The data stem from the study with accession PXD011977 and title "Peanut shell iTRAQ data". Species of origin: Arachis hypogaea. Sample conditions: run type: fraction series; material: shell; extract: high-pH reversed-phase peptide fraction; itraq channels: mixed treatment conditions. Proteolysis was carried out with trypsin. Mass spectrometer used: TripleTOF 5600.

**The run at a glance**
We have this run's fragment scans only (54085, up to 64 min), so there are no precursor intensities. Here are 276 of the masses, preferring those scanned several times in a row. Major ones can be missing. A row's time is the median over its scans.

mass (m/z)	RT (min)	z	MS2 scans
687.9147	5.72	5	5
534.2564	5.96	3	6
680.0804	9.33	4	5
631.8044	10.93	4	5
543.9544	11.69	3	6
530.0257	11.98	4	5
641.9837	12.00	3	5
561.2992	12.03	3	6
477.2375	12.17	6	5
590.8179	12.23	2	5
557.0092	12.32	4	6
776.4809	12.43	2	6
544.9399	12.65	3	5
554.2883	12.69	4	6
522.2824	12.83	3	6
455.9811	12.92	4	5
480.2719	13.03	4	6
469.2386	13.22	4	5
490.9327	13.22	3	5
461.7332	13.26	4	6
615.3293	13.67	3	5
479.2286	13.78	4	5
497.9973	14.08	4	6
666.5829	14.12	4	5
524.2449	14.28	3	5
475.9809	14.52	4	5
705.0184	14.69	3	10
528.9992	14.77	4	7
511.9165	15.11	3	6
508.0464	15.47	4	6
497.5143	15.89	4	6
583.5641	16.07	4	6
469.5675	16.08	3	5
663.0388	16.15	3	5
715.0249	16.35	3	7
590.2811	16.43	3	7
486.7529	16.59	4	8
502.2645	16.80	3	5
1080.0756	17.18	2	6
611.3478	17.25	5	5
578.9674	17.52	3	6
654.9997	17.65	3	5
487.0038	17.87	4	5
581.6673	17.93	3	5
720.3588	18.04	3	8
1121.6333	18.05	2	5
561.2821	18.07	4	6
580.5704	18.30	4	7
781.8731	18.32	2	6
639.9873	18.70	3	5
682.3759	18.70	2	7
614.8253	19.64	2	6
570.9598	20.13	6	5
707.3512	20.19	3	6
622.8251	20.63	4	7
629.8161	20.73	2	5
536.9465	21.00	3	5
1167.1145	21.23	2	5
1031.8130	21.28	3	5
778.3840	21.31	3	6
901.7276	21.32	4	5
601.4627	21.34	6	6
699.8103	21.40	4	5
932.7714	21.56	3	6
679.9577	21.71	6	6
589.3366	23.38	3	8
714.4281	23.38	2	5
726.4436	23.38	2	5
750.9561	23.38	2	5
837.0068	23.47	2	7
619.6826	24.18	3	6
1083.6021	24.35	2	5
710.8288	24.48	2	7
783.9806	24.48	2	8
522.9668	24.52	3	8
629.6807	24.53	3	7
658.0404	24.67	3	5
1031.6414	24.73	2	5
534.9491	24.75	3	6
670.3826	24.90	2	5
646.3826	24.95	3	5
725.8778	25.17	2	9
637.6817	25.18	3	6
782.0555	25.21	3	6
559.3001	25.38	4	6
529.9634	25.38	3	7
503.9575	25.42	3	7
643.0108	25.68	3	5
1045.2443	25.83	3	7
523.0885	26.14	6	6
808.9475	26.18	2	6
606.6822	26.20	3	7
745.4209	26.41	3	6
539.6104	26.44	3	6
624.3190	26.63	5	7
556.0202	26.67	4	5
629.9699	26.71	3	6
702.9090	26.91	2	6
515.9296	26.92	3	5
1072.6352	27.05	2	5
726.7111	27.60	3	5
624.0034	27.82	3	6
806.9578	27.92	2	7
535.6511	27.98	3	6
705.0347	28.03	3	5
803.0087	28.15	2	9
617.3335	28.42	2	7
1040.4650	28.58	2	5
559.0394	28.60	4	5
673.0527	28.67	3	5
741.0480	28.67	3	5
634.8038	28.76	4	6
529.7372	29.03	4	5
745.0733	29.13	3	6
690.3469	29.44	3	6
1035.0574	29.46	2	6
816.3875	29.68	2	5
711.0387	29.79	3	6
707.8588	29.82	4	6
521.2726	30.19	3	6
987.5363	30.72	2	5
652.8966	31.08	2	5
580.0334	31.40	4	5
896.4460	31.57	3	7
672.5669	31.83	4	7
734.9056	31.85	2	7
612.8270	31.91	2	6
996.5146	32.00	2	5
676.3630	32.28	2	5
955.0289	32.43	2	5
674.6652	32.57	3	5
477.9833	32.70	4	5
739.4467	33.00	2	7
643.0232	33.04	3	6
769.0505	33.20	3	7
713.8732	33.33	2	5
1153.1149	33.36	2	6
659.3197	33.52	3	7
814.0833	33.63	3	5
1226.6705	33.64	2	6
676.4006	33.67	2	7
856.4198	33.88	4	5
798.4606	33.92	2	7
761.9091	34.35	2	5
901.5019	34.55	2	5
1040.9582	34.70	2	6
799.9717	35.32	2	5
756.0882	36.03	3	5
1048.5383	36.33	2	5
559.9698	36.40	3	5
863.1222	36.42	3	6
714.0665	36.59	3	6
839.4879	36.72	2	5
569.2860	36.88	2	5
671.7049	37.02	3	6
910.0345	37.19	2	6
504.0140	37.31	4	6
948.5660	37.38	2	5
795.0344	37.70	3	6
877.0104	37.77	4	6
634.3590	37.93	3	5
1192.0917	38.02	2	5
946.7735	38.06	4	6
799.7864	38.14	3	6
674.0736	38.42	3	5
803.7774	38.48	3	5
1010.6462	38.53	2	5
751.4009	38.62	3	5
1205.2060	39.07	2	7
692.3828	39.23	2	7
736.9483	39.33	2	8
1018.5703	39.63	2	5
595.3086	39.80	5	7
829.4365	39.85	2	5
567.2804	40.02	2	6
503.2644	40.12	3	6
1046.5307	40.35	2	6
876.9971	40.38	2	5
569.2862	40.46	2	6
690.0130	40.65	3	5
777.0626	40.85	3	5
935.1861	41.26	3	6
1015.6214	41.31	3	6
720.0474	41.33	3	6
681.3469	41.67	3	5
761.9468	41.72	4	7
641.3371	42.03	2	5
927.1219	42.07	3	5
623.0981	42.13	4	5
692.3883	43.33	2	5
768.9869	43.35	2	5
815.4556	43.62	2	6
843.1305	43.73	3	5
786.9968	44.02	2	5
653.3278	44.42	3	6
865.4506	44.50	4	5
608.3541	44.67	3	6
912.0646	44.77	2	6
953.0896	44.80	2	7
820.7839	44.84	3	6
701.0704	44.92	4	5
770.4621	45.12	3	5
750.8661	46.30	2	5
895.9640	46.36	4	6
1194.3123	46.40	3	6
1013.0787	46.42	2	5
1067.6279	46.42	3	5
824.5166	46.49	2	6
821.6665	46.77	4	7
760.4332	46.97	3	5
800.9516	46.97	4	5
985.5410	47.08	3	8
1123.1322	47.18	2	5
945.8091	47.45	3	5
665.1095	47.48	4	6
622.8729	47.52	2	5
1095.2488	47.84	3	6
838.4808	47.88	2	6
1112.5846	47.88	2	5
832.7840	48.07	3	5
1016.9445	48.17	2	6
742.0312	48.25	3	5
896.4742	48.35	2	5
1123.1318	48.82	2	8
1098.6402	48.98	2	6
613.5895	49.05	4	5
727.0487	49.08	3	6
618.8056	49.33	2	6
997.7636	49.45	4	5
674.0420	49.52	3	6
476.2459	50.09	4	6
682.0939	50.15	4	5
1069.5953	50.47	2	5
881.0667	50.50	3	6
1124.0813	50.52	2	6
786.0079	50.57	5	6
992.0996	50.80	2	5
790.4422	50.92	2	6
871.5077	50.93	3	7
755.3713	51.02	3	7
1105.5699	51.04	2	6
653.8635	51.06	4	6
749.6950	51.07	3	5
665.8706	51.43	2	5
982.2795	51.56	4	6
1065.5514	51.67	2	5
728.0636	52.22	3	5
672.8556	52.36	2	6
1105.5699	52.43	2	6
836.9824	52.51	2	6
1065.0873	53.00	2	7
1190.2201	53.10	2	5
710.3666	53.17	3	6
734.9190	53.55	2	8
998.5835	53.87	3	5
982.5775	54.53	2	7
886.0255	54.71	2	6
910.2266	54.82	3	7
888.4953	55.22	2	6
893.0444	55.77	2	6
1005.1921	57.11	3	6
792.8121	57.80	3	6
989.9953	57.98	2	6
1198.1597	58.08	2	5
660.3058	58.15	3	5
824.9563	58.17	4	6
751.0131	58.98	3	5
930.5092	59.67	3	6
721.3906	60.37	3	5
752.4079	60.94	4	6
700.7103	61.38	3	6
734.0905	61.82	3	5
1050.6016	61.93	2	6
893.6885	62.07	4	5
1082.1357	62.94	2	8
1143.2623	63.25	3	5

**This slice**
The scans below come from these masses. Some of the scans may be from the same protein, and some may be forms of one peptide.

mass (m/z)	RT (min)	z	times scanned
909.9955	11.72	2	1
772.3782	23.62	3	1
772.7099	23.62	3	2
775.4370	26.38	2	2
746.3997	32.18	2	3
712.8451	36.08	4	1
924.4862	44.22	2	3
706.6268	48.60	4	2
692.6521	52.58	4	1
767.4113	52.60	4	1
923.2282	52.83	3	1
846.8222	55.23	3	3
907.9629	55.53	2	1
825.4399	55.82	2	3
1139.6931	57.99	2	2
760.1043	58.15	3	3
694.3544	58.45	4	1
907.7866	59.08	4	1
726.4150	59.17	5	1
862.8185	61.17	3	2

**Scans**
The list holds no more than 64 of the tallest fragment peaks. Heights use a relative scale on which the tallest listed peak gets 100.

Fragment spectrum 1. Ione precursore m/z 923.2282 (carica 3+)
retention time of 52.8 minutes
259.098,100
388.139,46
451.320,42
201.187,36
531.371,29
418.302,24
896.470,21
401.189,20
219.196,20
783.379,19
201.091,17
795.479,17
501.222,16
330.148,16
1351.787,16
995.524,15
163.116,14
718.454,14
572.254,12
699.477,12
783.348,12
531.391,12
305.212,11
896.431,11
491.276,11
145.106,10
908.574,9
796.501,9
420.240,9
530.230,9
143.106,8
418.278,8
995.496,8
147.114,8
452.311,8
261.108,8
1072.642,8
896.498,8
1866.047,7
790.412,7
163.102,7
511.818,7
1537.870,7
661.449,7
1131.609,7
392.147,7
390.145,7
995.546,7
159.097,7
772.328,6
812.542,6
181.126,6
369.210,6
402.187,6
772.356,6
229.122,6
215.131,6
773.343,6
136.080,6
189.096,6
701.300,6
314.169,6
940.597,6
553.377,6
Ion assignments: y1 +K(itraq8) 451.320, y3 +PL 661.449, b4++ 511.818, b7 +VTE 1351.787, b8 +W 1537.870, b11 +LTN 1866.047, cleaved tag 305.212
What it could be:
* (itraq8)-GK(itraq8)LDVTEWLTNALGPLK(itraq8) (prob. 0.90)
From: Alanine--tRNA ligase (Ahy_B03g067845, A0A445A7V3)

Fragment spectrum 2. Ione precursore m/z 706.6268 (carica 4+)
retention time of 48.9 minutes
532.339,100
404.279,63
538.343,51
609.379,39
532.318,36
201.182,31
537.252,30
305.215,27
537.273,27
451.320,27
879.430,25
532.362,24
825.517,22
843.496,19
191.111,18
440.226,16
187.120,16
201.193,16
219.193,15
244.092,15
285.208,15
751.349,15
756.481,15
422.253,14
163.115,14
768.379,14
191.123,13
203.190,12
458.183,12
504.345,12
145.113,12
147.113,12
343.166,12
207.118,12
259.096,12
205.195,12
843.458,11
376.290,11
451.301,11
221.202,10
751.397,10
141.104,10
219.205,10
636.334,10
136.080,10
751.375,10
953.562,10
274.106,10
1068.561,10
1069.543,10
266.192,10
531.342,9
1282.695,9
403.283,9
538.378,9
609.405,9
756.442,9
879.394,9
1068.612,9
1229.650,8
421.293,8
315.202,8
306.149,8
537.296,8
Ion assignments: y1 +K(itraq8) 451.320, y2 +S 538.343, y3 +A 609.379, y4 +F 756.442, y5 +S 843.496, y5++ 422.253, y9 1229.650, b1 +(itraq8)-V 404.279, b2 +Q 532.339, b5 +PPV 825.517, b6 +Q 953.562, b7 +D 1068.612, b9 +VD 1282.695, a1 376.290, a2 504.345, internal PPVQDV 636.334, cleaved tag 305.215
What it could be:
* (itraq8)-VQPPVQDVDQLASEGLSFASK(itraq8) (prob. 0.99)
From: monodehydroascorbate reductase (NADH) (Ahy_A02g005596, A0A445E7N6)

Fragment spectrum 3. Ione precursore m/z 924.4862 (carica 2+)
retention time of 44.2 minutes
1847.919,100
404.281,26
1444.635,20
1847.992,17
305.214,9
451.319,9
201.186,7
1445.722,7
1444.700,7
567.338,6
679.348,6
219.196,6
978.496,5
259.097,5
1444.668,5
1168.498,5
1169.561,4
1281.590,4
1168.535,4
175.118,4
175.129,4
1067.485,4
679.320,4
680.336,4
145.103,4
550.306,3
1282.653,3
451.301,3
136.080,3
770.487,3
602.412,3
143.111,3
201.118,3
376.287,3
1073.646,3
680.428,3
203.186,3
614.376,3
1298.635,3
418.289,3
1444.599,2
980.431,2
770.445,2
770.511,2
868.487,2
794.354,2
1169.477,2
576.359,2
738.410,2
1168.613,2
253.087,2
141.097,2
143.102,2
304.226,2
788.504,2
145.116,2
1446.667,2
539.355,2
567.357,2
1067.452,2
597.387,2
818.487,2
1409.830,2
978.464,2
Ion assignments: y1 +R 175.118, y4 +FVE 550.306, y5 +E 679.348, y6 +D 794.354, y7 +W 980.431, y8 +S 1067.485, y9 +T 1168.535, y10 +I 1281.590, y11 +Y 1444.668, b1 +(itraq8)-V 404.281, b2 +Y 567.338, b3 +I 680.428, b8 1298.635, b9 +F 1445.722, a1 376.287, a2 539.355, cleaved tag 305.214
What it could be:
* (itraq8)-VYITSWDEFVER (prob. 0.99)
From: Signal recognition particle 9 kDa protein (Ahy_A02g008880, A0A445EFE7)

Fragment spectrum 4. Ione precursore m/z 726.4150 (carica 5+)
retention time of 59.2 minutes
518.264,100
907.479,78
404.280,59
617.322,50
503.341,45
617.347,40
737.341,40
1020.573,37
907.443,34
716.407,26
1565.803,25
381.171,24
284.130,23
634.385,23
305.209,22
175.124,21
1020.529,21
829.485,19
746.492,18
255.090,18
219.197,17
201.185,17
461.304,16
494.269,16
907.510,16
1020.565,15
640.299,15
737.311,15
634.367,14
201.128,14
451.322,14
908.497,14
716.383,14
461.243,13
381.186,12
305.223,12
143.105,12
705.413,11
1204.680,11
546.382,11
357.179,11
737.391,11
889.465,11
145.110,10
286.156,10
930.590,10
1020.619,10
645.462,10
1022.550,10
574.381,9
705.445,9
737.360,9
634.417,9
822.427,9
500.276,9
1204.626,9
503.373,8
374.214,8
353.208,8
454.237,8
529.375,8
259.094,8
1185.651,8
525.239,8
Ion assignments: y3 +AQR 374.214, y4 +S 461.243, y5 +G 518.264, y6 +V 617.347, y7 +V 716.407, y8 +I 829.485, y12 1185.651, y16 1565.803, b1 +(itraq8)-V 404.280, b2 +V 503.341, b3 +M 634.385, b4 +A 705.413, b6 +SD 907.479, b7 +L 1020.573, b9 +LA 1204.680, y2-NH3 286.156, y3-NH3 357.179, b6-H2O 889.465, cleaved tag 305.209
What it could be:
* (itraq8)-VVMASDLLALTVLK(itraq8)PPGELGADIVVGSAQR (prob. 0.90)
From: Glycine cleavage system P protein (Ahy_B06g085827, A0A444YVR3)

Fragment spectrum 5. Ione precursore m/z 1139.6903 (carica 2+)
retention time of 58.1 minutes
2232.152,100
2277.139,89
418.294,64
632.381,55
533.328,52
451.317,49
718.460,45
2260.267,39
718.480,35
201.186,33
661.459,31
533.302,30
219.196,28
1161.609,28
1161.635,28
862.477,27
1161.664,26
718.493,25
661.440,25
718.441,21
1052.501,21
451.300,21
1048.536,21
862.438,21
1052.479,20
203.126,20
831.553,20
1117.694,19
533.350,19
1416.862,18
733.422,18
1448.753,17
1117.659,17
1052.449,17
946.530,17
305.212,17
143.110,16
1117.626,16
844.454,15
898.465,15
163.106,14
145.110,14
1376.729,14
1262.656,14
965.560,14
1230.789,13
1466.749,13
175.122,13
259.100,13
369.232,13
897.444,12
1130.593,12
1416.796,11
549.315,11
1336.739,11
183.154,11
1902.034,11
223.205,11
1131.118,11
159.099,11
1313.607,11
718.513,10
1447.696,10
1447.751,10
Compared with scan 1, the neutral mass is about 489.30 Da lighter. The peaks in common include that scan's y1 and y3. Moved by the same mass: scan 1's b7 to 862.477 (b5 here), b11 to 1376.729 (b9 here).
Ion assignments: y1 +K(itraq8) 451.317, y3 +PL 661.459, y4 +G 718.480, y5 +L 831.553, y8 +TNA 1117.694, y9 +L 1230.789, y10 +W 1416.862, b1 +(itraq8)-L 418.294, b2 +D 533.328, b3 +V 632.381, b5 +TE 862.477, b7 +WL 1161.635, b9 +TN 1376.729, b10 +A 1447.751, cleaved tag 305.212
What it could be:
* (itraq8)-LDVTEWLTNALGPLK(itraq8) (prob. 0.99)
From: Alanine--tRNA ligase (Ahy_B03g067845, A0A445A7V3)

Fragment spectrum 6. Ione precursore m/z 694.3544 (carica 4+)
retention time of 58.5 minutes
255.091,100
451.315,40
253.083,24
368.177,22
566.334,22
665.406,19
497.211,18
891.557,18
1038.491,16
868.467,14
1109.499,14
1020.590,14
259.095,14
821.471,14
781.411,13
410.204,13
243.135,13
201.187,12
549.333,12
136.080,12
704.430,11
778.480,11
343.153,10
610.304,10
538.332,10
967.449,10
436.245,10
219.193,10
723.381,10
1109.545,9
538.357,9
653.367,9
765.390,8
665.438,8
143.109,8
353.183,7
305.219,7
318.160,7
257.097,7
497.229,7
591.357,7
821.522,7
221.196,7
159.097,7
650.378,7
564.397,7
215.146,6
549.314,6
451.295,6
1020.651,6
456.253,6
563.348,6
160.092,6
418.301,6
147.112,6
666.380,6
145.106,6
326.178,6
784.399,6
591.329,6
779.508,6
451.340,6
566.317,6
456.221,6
Ion assignments: y1 +K(itraq8) 451.315, y2 +S 538.357, y3 +D 653.367, y6 +SGA 868.467, b1 +(itraq8)-M 436.245, b2 +L 549.333, b3 +T 650.378, b6 +DSD 967.449, b7 +A 1038.491, b8 +A 1109.545
What it could be:
* (itraq8)-MLTDSDAALEVLETLSGADSK(itraq8) (prob. 0.90)
From: RNA-dependent RNA polymerase (Ahy_A01g001895, A0A445EPN6)

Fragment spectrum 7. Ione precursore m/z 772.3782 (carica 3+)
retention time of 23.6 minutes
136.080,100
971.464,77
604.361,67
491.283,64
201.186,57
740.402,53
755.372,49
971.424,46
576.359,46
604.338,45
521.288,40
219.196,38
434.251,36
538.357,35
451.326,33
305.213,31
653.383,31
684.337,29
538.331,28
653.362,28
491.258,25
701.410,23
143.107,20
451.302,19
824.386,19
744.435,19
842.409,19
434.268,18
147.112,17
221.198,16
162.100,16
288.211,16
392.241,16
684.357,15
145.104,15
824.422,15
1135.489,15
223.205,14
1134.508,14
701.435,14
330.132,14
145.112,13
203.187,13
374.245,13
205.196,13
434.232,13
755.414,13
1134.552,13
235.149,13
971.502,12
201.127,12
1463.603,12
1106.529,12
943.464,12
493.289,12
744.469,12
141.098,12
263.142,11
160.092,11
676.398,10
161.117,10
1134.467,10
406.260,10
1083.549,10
Ion assignments: y1 +K(itraq8) 451.326, y2 +S 538.357, b1 +(itraq8)-S 392.241, b2 +E 521.288, b3 +Y 684.357, b5 +AS 842.409, b6 +E 971.464, b7 +Y 1134.508, b5-H2O 824.422, a2 493.289, a6 943.464, a7 1106.529, cleaved tag 305.213
What it could be:
* (itraq8)-SEYASEYVDDLSNSK(itraq8) (prob. 0.99)
From: Uncharacterized protein (Ahy_A01g004463, A0A445EW65)

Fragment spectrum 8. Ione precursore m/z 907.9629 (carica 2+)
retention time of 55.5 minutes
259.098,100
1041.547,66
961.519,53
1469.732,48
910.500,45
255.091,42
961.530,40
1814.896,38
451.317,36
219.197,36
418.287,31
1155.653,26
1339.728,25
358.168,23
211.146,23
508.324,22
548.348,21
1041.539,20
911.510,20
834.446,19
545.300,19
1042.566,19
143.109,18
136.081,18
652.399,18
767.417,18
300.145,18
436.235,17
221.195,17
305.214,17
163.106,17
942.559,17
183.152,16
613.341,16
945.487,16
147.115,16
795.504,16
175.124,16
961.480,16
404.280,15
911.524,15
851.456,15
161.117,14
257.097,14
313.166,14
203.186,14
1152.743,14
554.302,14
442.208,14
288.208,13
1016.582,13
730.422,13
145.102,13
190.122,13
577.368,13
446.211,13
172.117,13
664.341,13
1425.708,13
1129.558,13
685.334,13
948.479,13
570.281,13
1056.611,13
Ion assignments: none
What it could be: unassigned

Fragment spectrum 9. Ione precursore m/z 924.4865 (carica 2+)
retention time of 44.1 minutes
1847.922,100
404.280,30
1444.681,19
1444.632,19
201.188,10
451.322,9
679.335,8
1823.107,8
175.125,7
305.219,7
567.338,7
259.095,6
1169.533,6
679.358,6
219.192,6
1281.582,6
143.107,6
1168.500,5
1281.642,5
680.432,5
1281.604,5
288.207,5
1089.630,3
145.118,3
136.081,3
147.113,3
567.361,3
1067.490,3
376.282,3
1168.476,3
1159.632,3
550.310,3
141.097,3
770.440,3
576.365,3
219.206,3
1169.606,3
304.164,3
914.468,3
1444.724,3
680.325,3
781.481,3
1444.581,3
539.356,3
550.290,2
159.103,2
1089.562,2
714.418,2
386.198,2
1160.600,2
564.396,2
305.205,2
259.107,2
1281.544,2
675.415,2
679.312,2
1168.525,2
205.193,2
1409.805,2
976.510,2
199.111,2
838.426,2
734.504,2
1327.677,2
Same precursor as scan 3 and at about the same time. Recurring here: that scan's b1, b2, b3, y5, y8, y9, y10 and y11.
Ion assignments: y2 +ER 304.164, y4 +FV 550.290, y5 +E 679.335, y8 +SWD 1067.490, y9 +T 1168.525, y10 +I 1281.604, y11 +Y 1444.681, b1 +(itraq8)-V 404.280, b2 +Y 567.338, b3 +I 680.432, b4 +T 781.481, b7 +SWD 1169.606, y3-NH3 386.198, a1 376.282, a2 539.356
What it could be:
* (itraq8)-VYITSWDEFVER (prob. 0.99)
From: Signal recognition particle 9 kDa protein (Ahy_A02g008880, A0A445EFE7)

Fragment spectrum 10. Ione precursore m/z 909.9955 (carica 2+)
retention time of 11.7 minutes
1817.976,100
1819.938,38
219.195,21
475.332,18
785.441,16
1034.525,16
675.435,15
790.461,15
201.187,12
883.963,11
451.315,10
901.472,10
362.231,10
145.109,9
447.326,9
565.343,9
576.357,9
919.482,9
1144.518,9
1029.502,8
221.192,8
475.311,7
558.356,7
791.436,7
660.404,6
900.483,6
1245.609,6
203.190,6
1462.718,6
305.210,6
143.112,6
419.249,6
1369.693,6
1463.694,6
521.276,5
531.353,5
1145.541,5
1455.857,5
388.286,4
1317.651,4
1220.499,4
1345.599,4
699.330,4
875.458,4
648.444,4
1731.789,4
Ion assignments: y1 +K(itraq8) 451.315, y4 +GYN 785.441, y5 +D 900.483, y6 +E 1029.502, y7 +D 1144.518, b1 +(itraq8)-G 362.231, b2 +L 475.311, b3 +T 576.357, b4 +V 675.435, b5 +D 790.461, b6 +E 919.482, b7 +D 1034.525, b3-H2O 558.356, a2 447.326, precursor-NH3++ 901.472, cleaved tag 305.210
What it could be:
* (itraq8)-GLTVDEDGYNK(itraq8) (prob. 0.99)
From: Alanine--tRNA ligase (Ahy_B03g067845, A0A445A7V3)

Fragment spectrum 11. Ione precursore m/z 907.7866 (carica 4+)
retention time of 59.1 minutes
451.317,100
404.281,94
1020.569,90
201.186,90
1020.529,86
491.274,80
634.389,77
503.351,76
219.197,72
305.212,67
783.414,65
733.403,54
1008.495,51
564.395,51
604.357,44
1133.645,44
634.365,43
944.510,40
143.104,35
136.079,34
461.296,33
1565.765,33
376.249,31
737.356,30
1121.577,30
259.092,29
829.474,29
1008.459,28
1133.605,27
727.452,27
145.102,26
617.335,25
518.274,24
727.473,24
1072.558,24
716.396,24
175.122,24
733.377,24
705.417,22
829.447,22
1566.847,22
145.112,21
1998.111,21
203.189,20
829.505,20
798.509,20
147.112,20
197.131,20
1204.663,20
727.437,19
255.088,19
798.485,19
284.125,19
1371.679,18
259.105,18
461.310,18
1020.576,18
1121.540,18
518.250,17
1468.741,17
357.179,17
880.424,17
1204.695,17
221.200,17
The same neutral mass as scan 4, at another charge and at about the same time. The peaks in common include that scan's b3, b4, b7, b9, y5, y6, y7 and y8.
Ion assignments: y5 518.274, y6 +V 617.335, y7 +V 716.396, y8 +I 829.474, y9 +D 944.510, y11 +GA 1072.558, y15 1468.741, y16++ +P 783.414, y17 +K(itraq8) 1998.111, b1 +(itraq8)-V 404.281, b2 +V 503.351, b3 +M 634.389, b4 +A 705.417, b7 +SDL 1020.569, b8 +L 1133.645, b9 +A 1204.695, y3-NH3 357.179, internal PGE 284.125, cleaved tag 305.212
What it could be:
* (itraq8)-VVMASDLLALTVLK(itraq8)PPGELGADIVVGSAQR (prob. 0.99)
From: Glycine cleavage system P protein (Ahy_B06g085827, A0A444YVR3)

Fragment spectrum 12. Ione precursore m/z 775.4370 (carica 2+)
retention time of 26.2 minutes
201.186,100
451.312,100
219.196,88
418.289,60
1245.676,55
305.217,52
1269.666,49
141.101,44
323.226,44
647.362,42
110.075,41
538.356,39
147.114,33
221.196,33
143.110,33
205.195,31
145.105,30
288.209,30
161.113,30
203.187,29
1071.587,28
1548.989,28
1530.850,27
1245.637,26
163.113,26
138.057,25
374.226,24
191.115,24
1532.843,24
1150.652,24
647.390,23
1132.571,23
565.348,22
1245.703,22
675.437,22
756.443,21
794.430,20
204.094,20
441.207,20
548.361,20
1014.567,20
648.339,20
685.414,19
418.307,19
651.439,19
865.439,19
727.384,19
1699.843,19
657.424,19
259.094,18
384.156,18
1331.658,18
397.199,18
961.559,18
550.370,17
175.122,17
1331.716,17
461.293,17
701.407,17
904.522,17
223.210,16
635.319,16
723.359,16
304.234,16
Ion assignments: y1 +K(itraq8) 451.312, y2 +S 538.356, y3 +F 685.414, y4 +A 756.443, y7 +NDF 1132.571, b1 +(itraq8)-L 418.289, b3 +ND 647.362, b4 +F 794.430
What it could be:
* (itraq8)-LNDFAFSK(itraq8) (prob. 0.98)
From: Glycine cleavage system P protein (Ahy_B06g085827, A0A444YVR3)

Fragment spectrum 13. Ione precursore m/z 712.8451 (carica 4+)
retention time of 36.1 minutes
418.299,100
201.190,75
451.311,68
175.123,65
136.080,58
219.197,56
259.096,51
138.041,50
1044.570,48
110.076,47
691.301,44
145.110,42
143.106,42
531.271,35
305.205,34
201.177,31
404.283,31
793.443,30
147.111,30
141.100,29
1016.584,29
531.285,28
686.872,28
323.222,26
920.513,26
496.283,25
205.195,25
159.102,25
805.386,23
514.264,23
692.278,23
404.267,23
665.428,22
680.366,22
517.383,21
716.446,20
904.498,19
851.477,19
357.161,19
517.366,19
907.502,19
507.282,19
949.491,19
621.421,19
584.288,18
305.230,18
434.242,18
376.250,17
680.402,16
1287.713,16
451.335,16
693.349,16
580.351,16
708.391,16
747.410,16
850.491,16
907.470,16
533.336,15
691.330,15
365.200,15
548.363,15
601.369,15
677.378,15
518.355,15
Ion assignments: y4 531.271, y5 +C(cam) 691.301, b1 +(itraq8)-I 418.299, b2 +V 517.366, b5 +FEG 850.491, b6 +G 907.502, b7 +H 1044.570, b15++ 949.491, b10-H2O++ 677.378, a7 1016.584
What it could be:
* (itraq8)-IVFEGGHIVDPDQGEFLC(cam)PVC(cam)R (prob. 0.90)
From: E3 ubiquitin-protein ligase (Ahy_A04g019817, A0A445DGL9)

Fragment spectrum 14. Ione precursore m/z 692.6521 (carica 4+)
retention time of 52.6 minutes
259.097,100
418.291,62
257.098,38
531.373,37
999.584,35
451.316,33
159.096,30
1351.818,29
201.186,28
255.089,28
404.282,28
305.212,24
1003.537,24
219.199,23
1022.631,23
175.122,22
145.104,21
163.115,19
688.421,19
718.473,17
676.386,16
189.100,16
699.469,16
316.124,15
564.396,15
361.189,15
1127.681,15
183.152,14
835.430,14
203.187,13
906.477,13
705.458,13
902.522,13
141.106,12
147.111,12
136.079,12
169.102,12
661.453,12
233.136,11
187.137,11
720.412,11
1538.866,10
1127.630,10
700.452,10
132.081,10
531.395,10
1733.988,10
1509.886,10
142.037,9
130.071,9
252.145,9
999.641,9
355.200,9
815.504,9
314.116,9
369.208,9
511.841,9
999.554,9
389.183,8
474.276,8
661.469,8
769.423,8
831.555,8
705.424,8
Relative to scan 5, the neutral mass is about 489.21 Da heavier. The peaks in common include that scan's y1, y3, y4 and y5.
Ion assignments: y1 +K(itraq8) 451.316, y2 +L 564.396, y3 +P 661.453, y4 +G 718.473, y5 +L 831.555, b4 1022.631, b10-H2O 1733.988, cleaved tag 305.212
What it could be:
* (itraq8)-GK(itraq8)LDVTEWLTNALGPLK(itraq8) (prob. 0.90)
From: Alanine--tRNA ligase (Ahy_B03g067845, A0A445A7V3)

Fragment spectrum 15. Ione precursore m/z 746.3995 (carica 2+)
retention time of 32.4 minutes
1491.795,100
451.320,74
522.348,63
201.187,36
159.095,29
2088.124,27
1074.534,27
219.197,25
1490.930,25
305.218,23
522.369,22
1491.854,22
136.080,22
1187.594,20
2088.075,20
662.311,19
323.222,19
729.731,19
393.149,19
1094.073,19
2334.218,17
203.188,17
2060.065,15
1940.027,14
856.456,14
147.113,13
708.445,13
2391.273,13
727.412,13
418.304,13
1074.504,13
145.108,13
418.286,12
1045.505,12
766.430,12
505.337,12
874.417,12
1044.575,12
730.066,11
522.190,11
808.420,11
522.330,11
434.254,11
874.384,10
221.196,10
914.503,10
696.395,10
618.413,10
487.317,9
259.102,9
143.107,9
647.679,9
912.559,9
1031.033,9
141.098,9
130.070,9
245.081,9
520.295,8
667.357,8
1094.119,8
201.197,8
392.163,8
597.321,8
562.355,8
Ion assignments: y7 874.417, y9 +SI 1074.534, b1 +(itraq8)-I 418.304, b2 +S 505.337, b3 +I 618.413, b2-H2O 487.317, cleaved tag 305.218
What it could be:
* (itraq8)-ISIPDIMENR (prob. 0.30)
From: non-specific serine/threonine protein kinase (Ahy_B10g106542, A0A444XB57), if the peptide is right

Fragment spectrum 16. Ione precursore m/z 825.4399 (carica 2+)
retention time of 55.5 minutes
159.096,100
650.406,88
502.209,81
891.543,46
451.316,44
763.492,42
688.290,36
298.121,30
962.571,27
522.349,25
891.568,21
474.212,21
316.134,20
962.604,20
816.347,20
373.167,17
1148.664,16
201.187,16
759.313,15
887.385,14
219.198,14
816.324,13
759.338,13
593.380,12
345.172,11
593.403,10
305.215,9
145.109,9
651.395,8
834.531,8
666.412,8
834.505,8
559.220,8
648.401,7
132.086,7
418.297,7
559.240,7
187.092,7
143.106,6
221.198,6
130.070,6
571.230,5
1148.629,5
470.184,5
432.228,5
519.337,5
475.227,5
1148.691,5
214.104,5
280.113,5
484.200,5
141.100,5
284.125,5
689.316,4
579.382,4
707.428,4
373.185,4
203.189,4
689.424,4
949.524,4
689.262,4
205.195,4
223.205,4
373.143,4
Ion assignments: y1 +K(itraq8) 451.316, y2 +A 522.349, y3 +A 593.403, y4 +G 650.406, y5 +I 763.492, y6 +A 834.531, y7 +G 891.568, y8 +A 962.604, y9 +W 1148.664, b2 +(ac)-SW 316.134, b3 +W 502.209, b4 +W 688.290, b5 +A 759.313, b6 +G 816.347, b7 +A 887.385, b2-H2O 298.121, b3-H2O 484.200, a3 474.212, internal WW-CO 345.172, internal WW 373.167, cleaved tag 305.215
What it could be:
* (ac)-SWWWAGAIGAAK(itraq8) (prob. 0.99)
From: PRISE-like Rossmann-fold domain-containing protein (Ahy_A05g022481, A0A445D0U4)

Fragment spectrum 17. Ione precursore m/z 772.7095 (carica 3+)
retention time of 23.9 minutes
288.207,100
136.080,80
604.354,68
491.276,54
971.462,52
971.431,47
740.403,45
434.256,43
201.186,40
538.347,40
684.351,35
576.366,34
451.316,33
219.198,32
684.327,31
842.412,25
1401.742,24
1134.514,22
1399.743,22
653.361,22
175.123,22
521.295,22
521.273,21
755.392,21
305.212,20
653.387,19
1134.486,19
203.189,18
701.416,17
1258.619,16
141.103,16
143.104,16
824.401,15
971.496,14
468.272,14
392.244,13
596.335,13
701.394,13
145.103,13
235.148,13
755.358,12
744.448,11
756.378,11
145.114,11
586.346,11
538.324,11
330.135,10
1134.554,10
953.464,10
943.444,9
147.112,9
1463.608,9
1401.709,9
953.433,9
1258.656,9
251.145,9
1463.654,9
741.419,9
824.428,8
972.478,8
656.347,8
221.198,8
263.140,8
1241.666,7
Relative to scan 7, this peptide measures about 0.99 Da heavier. Recurring here: that scan's b1, b2, b3, b5, b6, b7, y1 and y2.
Ion assignments: y1 +K(itraq8) 451.316, y2 +S 538.347, y3 +N(deam) 653.387, y4 +S 740.403, b1 +(itraq8)-S 392.244, b2 +E 521.295, b3 +Y 684.351, b4 +A 755.392, b5 +S 842.412, b6 +E 971.462, b7 +Y 1134.514, b10 +VDD 1463.654, b5-H2O 824.401, b6-H2O 953.464, a3 656.347, cleaved tag 305.212
What it could be:
* (itraq8)-SEYASEYVDDLSN(deam)SK(itraq8) (prob. 0.99)
From: Uncharacterized protein (Ahy_A01g004463, A0A445EW65)

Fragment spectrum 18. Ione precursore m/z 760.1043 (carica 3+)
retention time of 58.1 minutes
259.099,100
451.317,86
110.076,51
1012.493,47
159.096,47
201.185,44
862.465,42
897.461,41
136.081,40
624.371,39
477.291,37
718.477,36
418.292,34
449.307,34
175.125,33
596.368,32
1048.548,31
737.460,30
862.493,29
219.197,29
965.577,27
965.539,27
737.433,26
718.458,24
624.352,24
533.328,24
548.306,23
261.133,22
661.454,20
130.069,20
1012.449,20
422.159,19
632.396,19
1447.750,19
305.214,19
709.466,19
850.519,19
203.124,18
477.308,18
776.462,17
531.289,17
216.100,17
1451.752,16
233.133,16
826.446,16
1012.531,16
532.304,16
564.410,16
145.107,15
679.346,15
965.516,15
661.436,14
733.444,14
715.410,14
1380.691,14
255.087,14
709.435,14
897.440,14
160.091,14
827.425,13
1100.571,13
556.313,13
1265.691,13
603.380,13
Same neutral mass as scan 5, at another charge and at about the same time. The peaks in common include scan 5's b1, b2, b3, b5, b10, y1, y3 and y4.
Ion assignments: y1 +K(itraq8) 451.317, y2 +L 564.410, y3 +P 661.454, y4 +G 718.477, b1 +(itraq8)-L 418.292, b2 +D 533.328, b3 +V 632.396, b4 +T 733.444, b5 +E 862.493, b6 +W 1048.548, b10 1447.750, cleaved tag 305.214
What it could be:
* (itraq8)-LDVTEWLTNALGPLK(itraq8) (prob. 0.99)
From: Alanine--tRNA ligase (Ahy_B03g067845, A0A445A7V3)

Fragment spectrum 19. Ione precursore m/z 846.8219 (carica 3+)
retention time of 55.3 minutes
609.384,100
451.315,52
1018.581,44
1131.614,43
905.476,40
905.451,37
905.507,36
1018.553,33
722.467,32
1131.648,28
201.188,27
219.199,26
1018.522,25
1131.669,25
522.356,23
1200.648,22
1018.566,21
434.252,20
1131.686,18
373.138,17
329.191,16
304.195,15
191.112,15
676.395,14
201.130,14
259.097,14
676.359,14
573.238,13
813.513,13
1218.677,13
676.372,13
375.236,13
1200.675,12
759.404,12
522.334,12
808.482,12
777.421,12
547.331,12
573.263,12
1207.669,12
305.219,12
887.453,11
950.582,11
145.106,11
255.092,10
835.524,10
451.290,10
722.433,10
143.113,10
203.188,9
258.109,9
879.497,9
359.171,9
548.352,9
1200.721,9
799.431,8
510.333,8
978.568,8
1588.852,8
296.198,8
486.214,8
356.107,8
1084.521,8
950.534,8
Ion assignments: y1 +K(itraq8) 451.315, y2 +A 522.356, y3 +S 609.384, y4 +I 722.467, y6 +DL 950.582, y8 +QE 1207.669, b1 +(itraq8)-E 434.252, b2 +L 547.331, b3 +E 676.372, b4 +T 777.421, b5 +Q 905.476, b6 +L 1018.566, b7 +I 1131.648, b8 +S 1218.677, b11 +LQE 1588.852, y12-H2O++ 808.482, b4-H2O 759.404, b5-H2O 887.453, b8-H2O 1200.675, internal LQED 486.214
What it could be:
* (itraq8)-ELETQLISLQEDLISAK(itraq8) (prob. 0.99)
From: Uncharacterized protein (Ahy_A06g028755, A0A445CRR2)

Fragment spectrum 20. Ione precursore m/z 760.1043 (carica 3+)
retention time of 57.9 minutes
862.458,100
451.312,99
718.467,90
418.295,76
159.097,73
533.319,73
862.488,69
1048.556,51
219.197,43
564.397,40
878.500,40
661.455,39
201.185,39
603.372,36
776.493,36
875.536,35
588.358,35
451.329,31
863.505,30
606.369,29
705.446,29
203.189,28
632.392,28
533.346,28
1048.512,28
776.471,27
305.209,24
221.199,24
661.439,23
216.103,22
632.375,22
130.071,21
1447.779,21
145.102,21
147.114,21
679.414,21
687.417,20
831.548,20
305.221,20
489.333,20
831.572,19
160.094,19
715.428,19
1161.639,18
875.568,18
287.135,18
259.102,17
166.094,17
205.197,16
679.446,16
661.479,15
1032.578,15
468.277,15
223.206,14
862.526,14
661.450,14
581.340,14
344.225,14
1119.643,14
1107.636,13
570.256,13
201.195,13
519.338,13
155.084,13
The same precursor as scan 18 and at about the same time. Shared peaks include scan 18's b3, b5, b6, b10, y1, y2, y3 and y4.
Ion assignments: y1 +K(itraq8) 451.312, y2 +L 564.397, y3 +P 661.455, y4 +G 718.467, y5 +L 831.572, b1 +(itraq8)-L 418.295, b2 +D 533.319, b3 +V 632.392, b5 +TE 862.488, b6 +W 1048.556, b7 +L 1161.639, b10 +TNA 1447.779, b4-H2O 715.428, internal TNA 287.135, cleaved tag 305.209
What it could be:
* (itraq8)-LDVTEWLTNALGPLK(itraq8) (prob. 0.99)
From: Alanine--tRNA ligase (Ahy_B03g067845, A0A445A7V3)

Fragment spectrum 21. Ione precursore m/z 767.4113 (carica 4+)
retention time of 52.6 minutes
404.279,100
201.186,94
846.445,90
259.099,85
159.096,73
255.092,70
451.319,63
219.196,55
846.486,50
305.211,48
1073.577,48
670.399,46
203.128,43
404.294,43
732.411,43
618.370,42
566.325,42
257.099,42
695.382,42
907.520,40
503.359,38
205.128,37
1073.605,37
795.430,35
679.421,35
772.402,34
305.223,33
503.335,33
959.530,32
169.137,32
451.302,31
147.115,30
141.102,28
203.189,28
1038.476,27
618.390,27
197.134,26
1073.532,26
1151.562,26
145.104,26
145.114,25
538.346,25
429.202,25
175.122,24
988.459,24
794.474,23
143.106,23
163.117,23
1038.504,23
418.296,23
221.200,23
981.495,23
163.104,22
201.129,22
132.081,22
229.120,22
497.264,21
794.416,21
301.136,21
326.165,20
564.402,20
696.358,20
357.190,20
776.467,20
Ion assignments: y1 +K(itraq8) 451.319, y3 +ED 695.382, y5 +IV 907.520, b1 +(itraq8)-V 404.279, b3 +VD 618.370, b4 +N 732.411, b5 +N 846.445, b6 +L 959.530, b7 +N 1073.577, cleaved tag 305.211
What it could be:
* (itraq8)-VVDNNLNPVWNQTFDVIVEDK(itraq8) (prob. 0.90)
From: Synaptotagmin (Ahy_A02g005277, A0A445E687)

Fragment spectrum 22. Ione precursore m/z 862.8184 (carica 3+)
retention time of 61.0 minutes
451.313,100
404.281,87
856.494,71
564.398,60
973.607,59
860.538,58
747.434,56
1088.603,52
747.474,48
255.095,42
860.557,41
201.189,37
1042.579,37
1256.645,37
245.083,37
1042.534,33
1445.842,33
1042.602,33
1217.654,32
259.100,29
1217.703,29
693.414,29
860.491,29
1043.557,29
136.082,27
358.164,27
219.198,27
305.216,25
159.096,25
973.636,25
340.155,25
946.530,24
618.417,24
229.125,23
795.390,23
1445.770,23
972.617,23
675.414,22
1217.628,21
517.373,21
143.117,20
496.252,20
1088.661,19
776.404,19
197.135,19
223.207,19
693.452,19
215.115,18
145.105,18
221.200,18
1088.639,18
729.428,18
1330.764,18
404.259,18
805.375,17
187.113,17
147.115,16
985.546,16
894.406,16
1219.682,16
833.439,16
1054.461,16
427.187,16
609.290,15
Ion assignments: y1 +K(itraq8) 451.313, y2 +I 564.398, y3 +E 693.452, y4 +Y 856.494, y5 +E 985.546, y6 +G 1042.579, y8 +DV 1256.645, b1 +(itraq8)-V 404.281, b2 +L 517.373, b3 +T 618.417, b5 +EL 860.538, b6 +L 973.636, b7 +D 1088.661, b8 +E 1217.703, b9 +L 1330.764, internal LDE 358.164
What it could be:
* (itraq8)-VLTELLDELDVGEYEIK(itraq8) (prob. 0.99)
From: Histidine--tRNA ligase, cytoplasmic (Ahy_A04g021479, A0A445DKF6)

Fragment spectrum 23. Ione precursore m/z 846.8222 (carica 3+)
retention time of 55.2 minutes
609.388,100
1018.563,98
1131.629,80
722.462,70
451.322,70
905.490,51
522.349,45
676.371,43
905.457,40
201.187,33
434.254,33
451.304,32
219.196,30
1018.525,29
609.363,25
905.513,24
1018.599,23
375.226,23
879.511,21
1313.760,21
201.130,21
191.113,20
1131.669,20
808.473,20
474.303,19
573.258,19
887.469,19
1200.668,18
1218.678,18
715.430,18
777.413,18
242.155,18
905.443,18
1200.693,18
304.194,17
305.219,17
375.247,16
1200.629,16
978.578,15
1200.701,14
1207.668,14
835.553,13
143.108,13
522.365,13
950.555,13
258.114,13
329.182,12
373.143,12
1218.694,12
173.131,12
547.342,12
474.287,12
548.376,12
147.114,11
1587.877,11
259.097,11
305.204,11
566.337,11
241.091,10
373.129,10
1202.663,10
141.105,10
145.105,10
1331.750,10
Same precursor as scan 19 and at about the same time. Recurring here: scan 19's b6, b7, b8, y1, y2, y3, y4 and y8.
Ion assignments: y1 +K(itraq8) 451.322, y2 +A 522.349, y3 +S 609.388, y4 +I 722.462, y5 +L 835.553, y8 +QED 1207.668, b1 +(itraq8)-E 434.254, b2 +L 547.342, b3 +E 676.371, b5 +TQ 905.490, b6 +L 1018.563, b7 +I 1131.669, b8 +S 1218.694, b9 +L 1331.750, y12-H2O++ 808.473, b5-H2O 887.469, b8-H2O 1200.668, b9-H2O 1313.760, internal SLQ 329.182
What it could be:
* (itraq8)-ELETQLISLQEDLISAK(itraq8) (prob. 0.99)
From: Uncharacterized protein (Ahy_A06g028755, A0A445CRR2)

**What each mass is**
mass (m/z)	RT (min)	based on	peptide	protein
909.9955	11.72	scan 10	(itraq8)-GLTVDEDGYNK(itraq8)	Alanine--tRNA ligase (A0A445A7V3)
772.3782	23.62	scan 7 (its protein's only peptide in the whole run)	(itraq8)-SEYASEYVDDLSNSK(itraq8)	Uncharacterized protein (A0A445EW65) (rests on one peptide)
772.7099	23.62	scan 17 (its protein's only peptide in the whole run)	(itraq8)-SEYASEYVDDLSN(deam)SK(itraq8)	Uncharacterized protein (A0A445EW65) (rests on one peptide)
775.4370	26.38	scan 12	(itraq8)-LNDFAFSK(itraq8)	Glycine cleavage system P protein (A0A444YVR3)
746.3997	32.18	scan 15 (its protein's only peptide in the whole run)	(itraq8)-ISIPDIMENR (only a guess)	non-specific serine/threonine protein kinase (A0A444XB57), if the peptide is right (rests on one peptide)
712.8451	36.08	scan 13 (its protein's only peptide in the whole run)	(itraq8)-IVFEGGHIVDPDQGEFLC(cam)PVC(cam)R	E3 ubiquitin-protein ligase (A0A445DGL9) (rests on one peptide)
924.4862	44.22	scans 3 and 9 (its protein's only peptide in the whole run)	(itraq8)-VYITSWDEFVER	Signal recognition particle 9 kDa protein (A0A445EFE7) (rests on one peptide)
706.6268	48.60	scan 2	(itraq8)-VQPPVQDVDQLASEGLSFASK(itraq8)	monodehydroascorbate reductase (NADH) (A0A445E7N6)
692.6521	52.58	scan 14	(itraq8)-GK(itraq8)LDVTEWLTNALGPLK(itraq8)	Alanine--tRNA ligase (A0A445A7V3)
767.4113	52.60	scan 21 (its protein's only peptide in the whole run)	(itraq8)-VVDNNLNPVWNQTFDVIVEDK(itraq8)	Synaptotagmin (A0A445E687) (rests on one peptide)
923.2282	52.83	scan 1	(itraq8)-GK(itraq8)LDVTEWLTNALGPLK(itraq8)	Alanine--tRNA ligase (A0A445A7V3)
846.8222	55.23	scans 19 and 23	(itraq8)-ELETQLISLQEDLISAK(itraq8)	Uncharacterized protein (A0A445CRR2)
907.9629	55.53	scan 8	unknown	-
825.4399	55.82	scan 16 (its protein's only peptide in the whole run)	(ac)-SWWWAGAIGAAK(itraq8)	PRISE-like Rossmann-fold domain-containing protein (A0A445D0U4) (rests on one peptide)
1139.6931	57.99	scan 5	(itraq8)-LDVTEWLTNALGPLK(itraq8)	Alanine--tRNA ligase (A0A445A7V3)
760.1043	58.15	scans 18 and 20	(itraq8)-LDVTEWLTNALGPLK(itraq8)	Alanine--tRNA ligase (A0A445A7V3)
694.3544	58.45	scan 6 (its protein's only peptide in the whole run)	(itraq8)-MLTDSDAALEVLETLSGADSK(itraq8)	RNA-dependent RNA polymerase (A0A445EPN6) (rests on one peptide)
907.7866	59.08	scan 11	(itraq8)-VVMASDLLALTVLK(itraq8)PPGELGADIVVGSAQR	Glycine cleavage system P protein (A0A444YVR3)
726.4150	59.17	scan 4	(itraq8)-VVMASDLLALTVLK(itraq8)PPGELGADIVVGSAQR	Glycine cleavage system P protein (A0A444YVR3)
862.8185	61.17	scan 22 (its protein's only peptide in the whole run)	(itraq8)-VLTELLDELDVGEYEIK(itraq8)	Histidine--tRNA ligase, cytoplasmic (A0A445DKF6) (rests on one peptide)

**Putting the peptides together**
- Scans 1, 5, 10, 14, 18 and 20: 3 peptides of Alanine--tRNA ligase (Ahy_B03g067845, A0A445A7V3). These scans cover residues 469-479 and 995-1011 of its 1048 residues.
- Scans 4, 11 and 12: 2 peptides of Glycine cleavage system P protein (Ahy_B06g085827, A0A444YVR3). These scans cover residues 120-127 and 313-342 of its 1041 residues.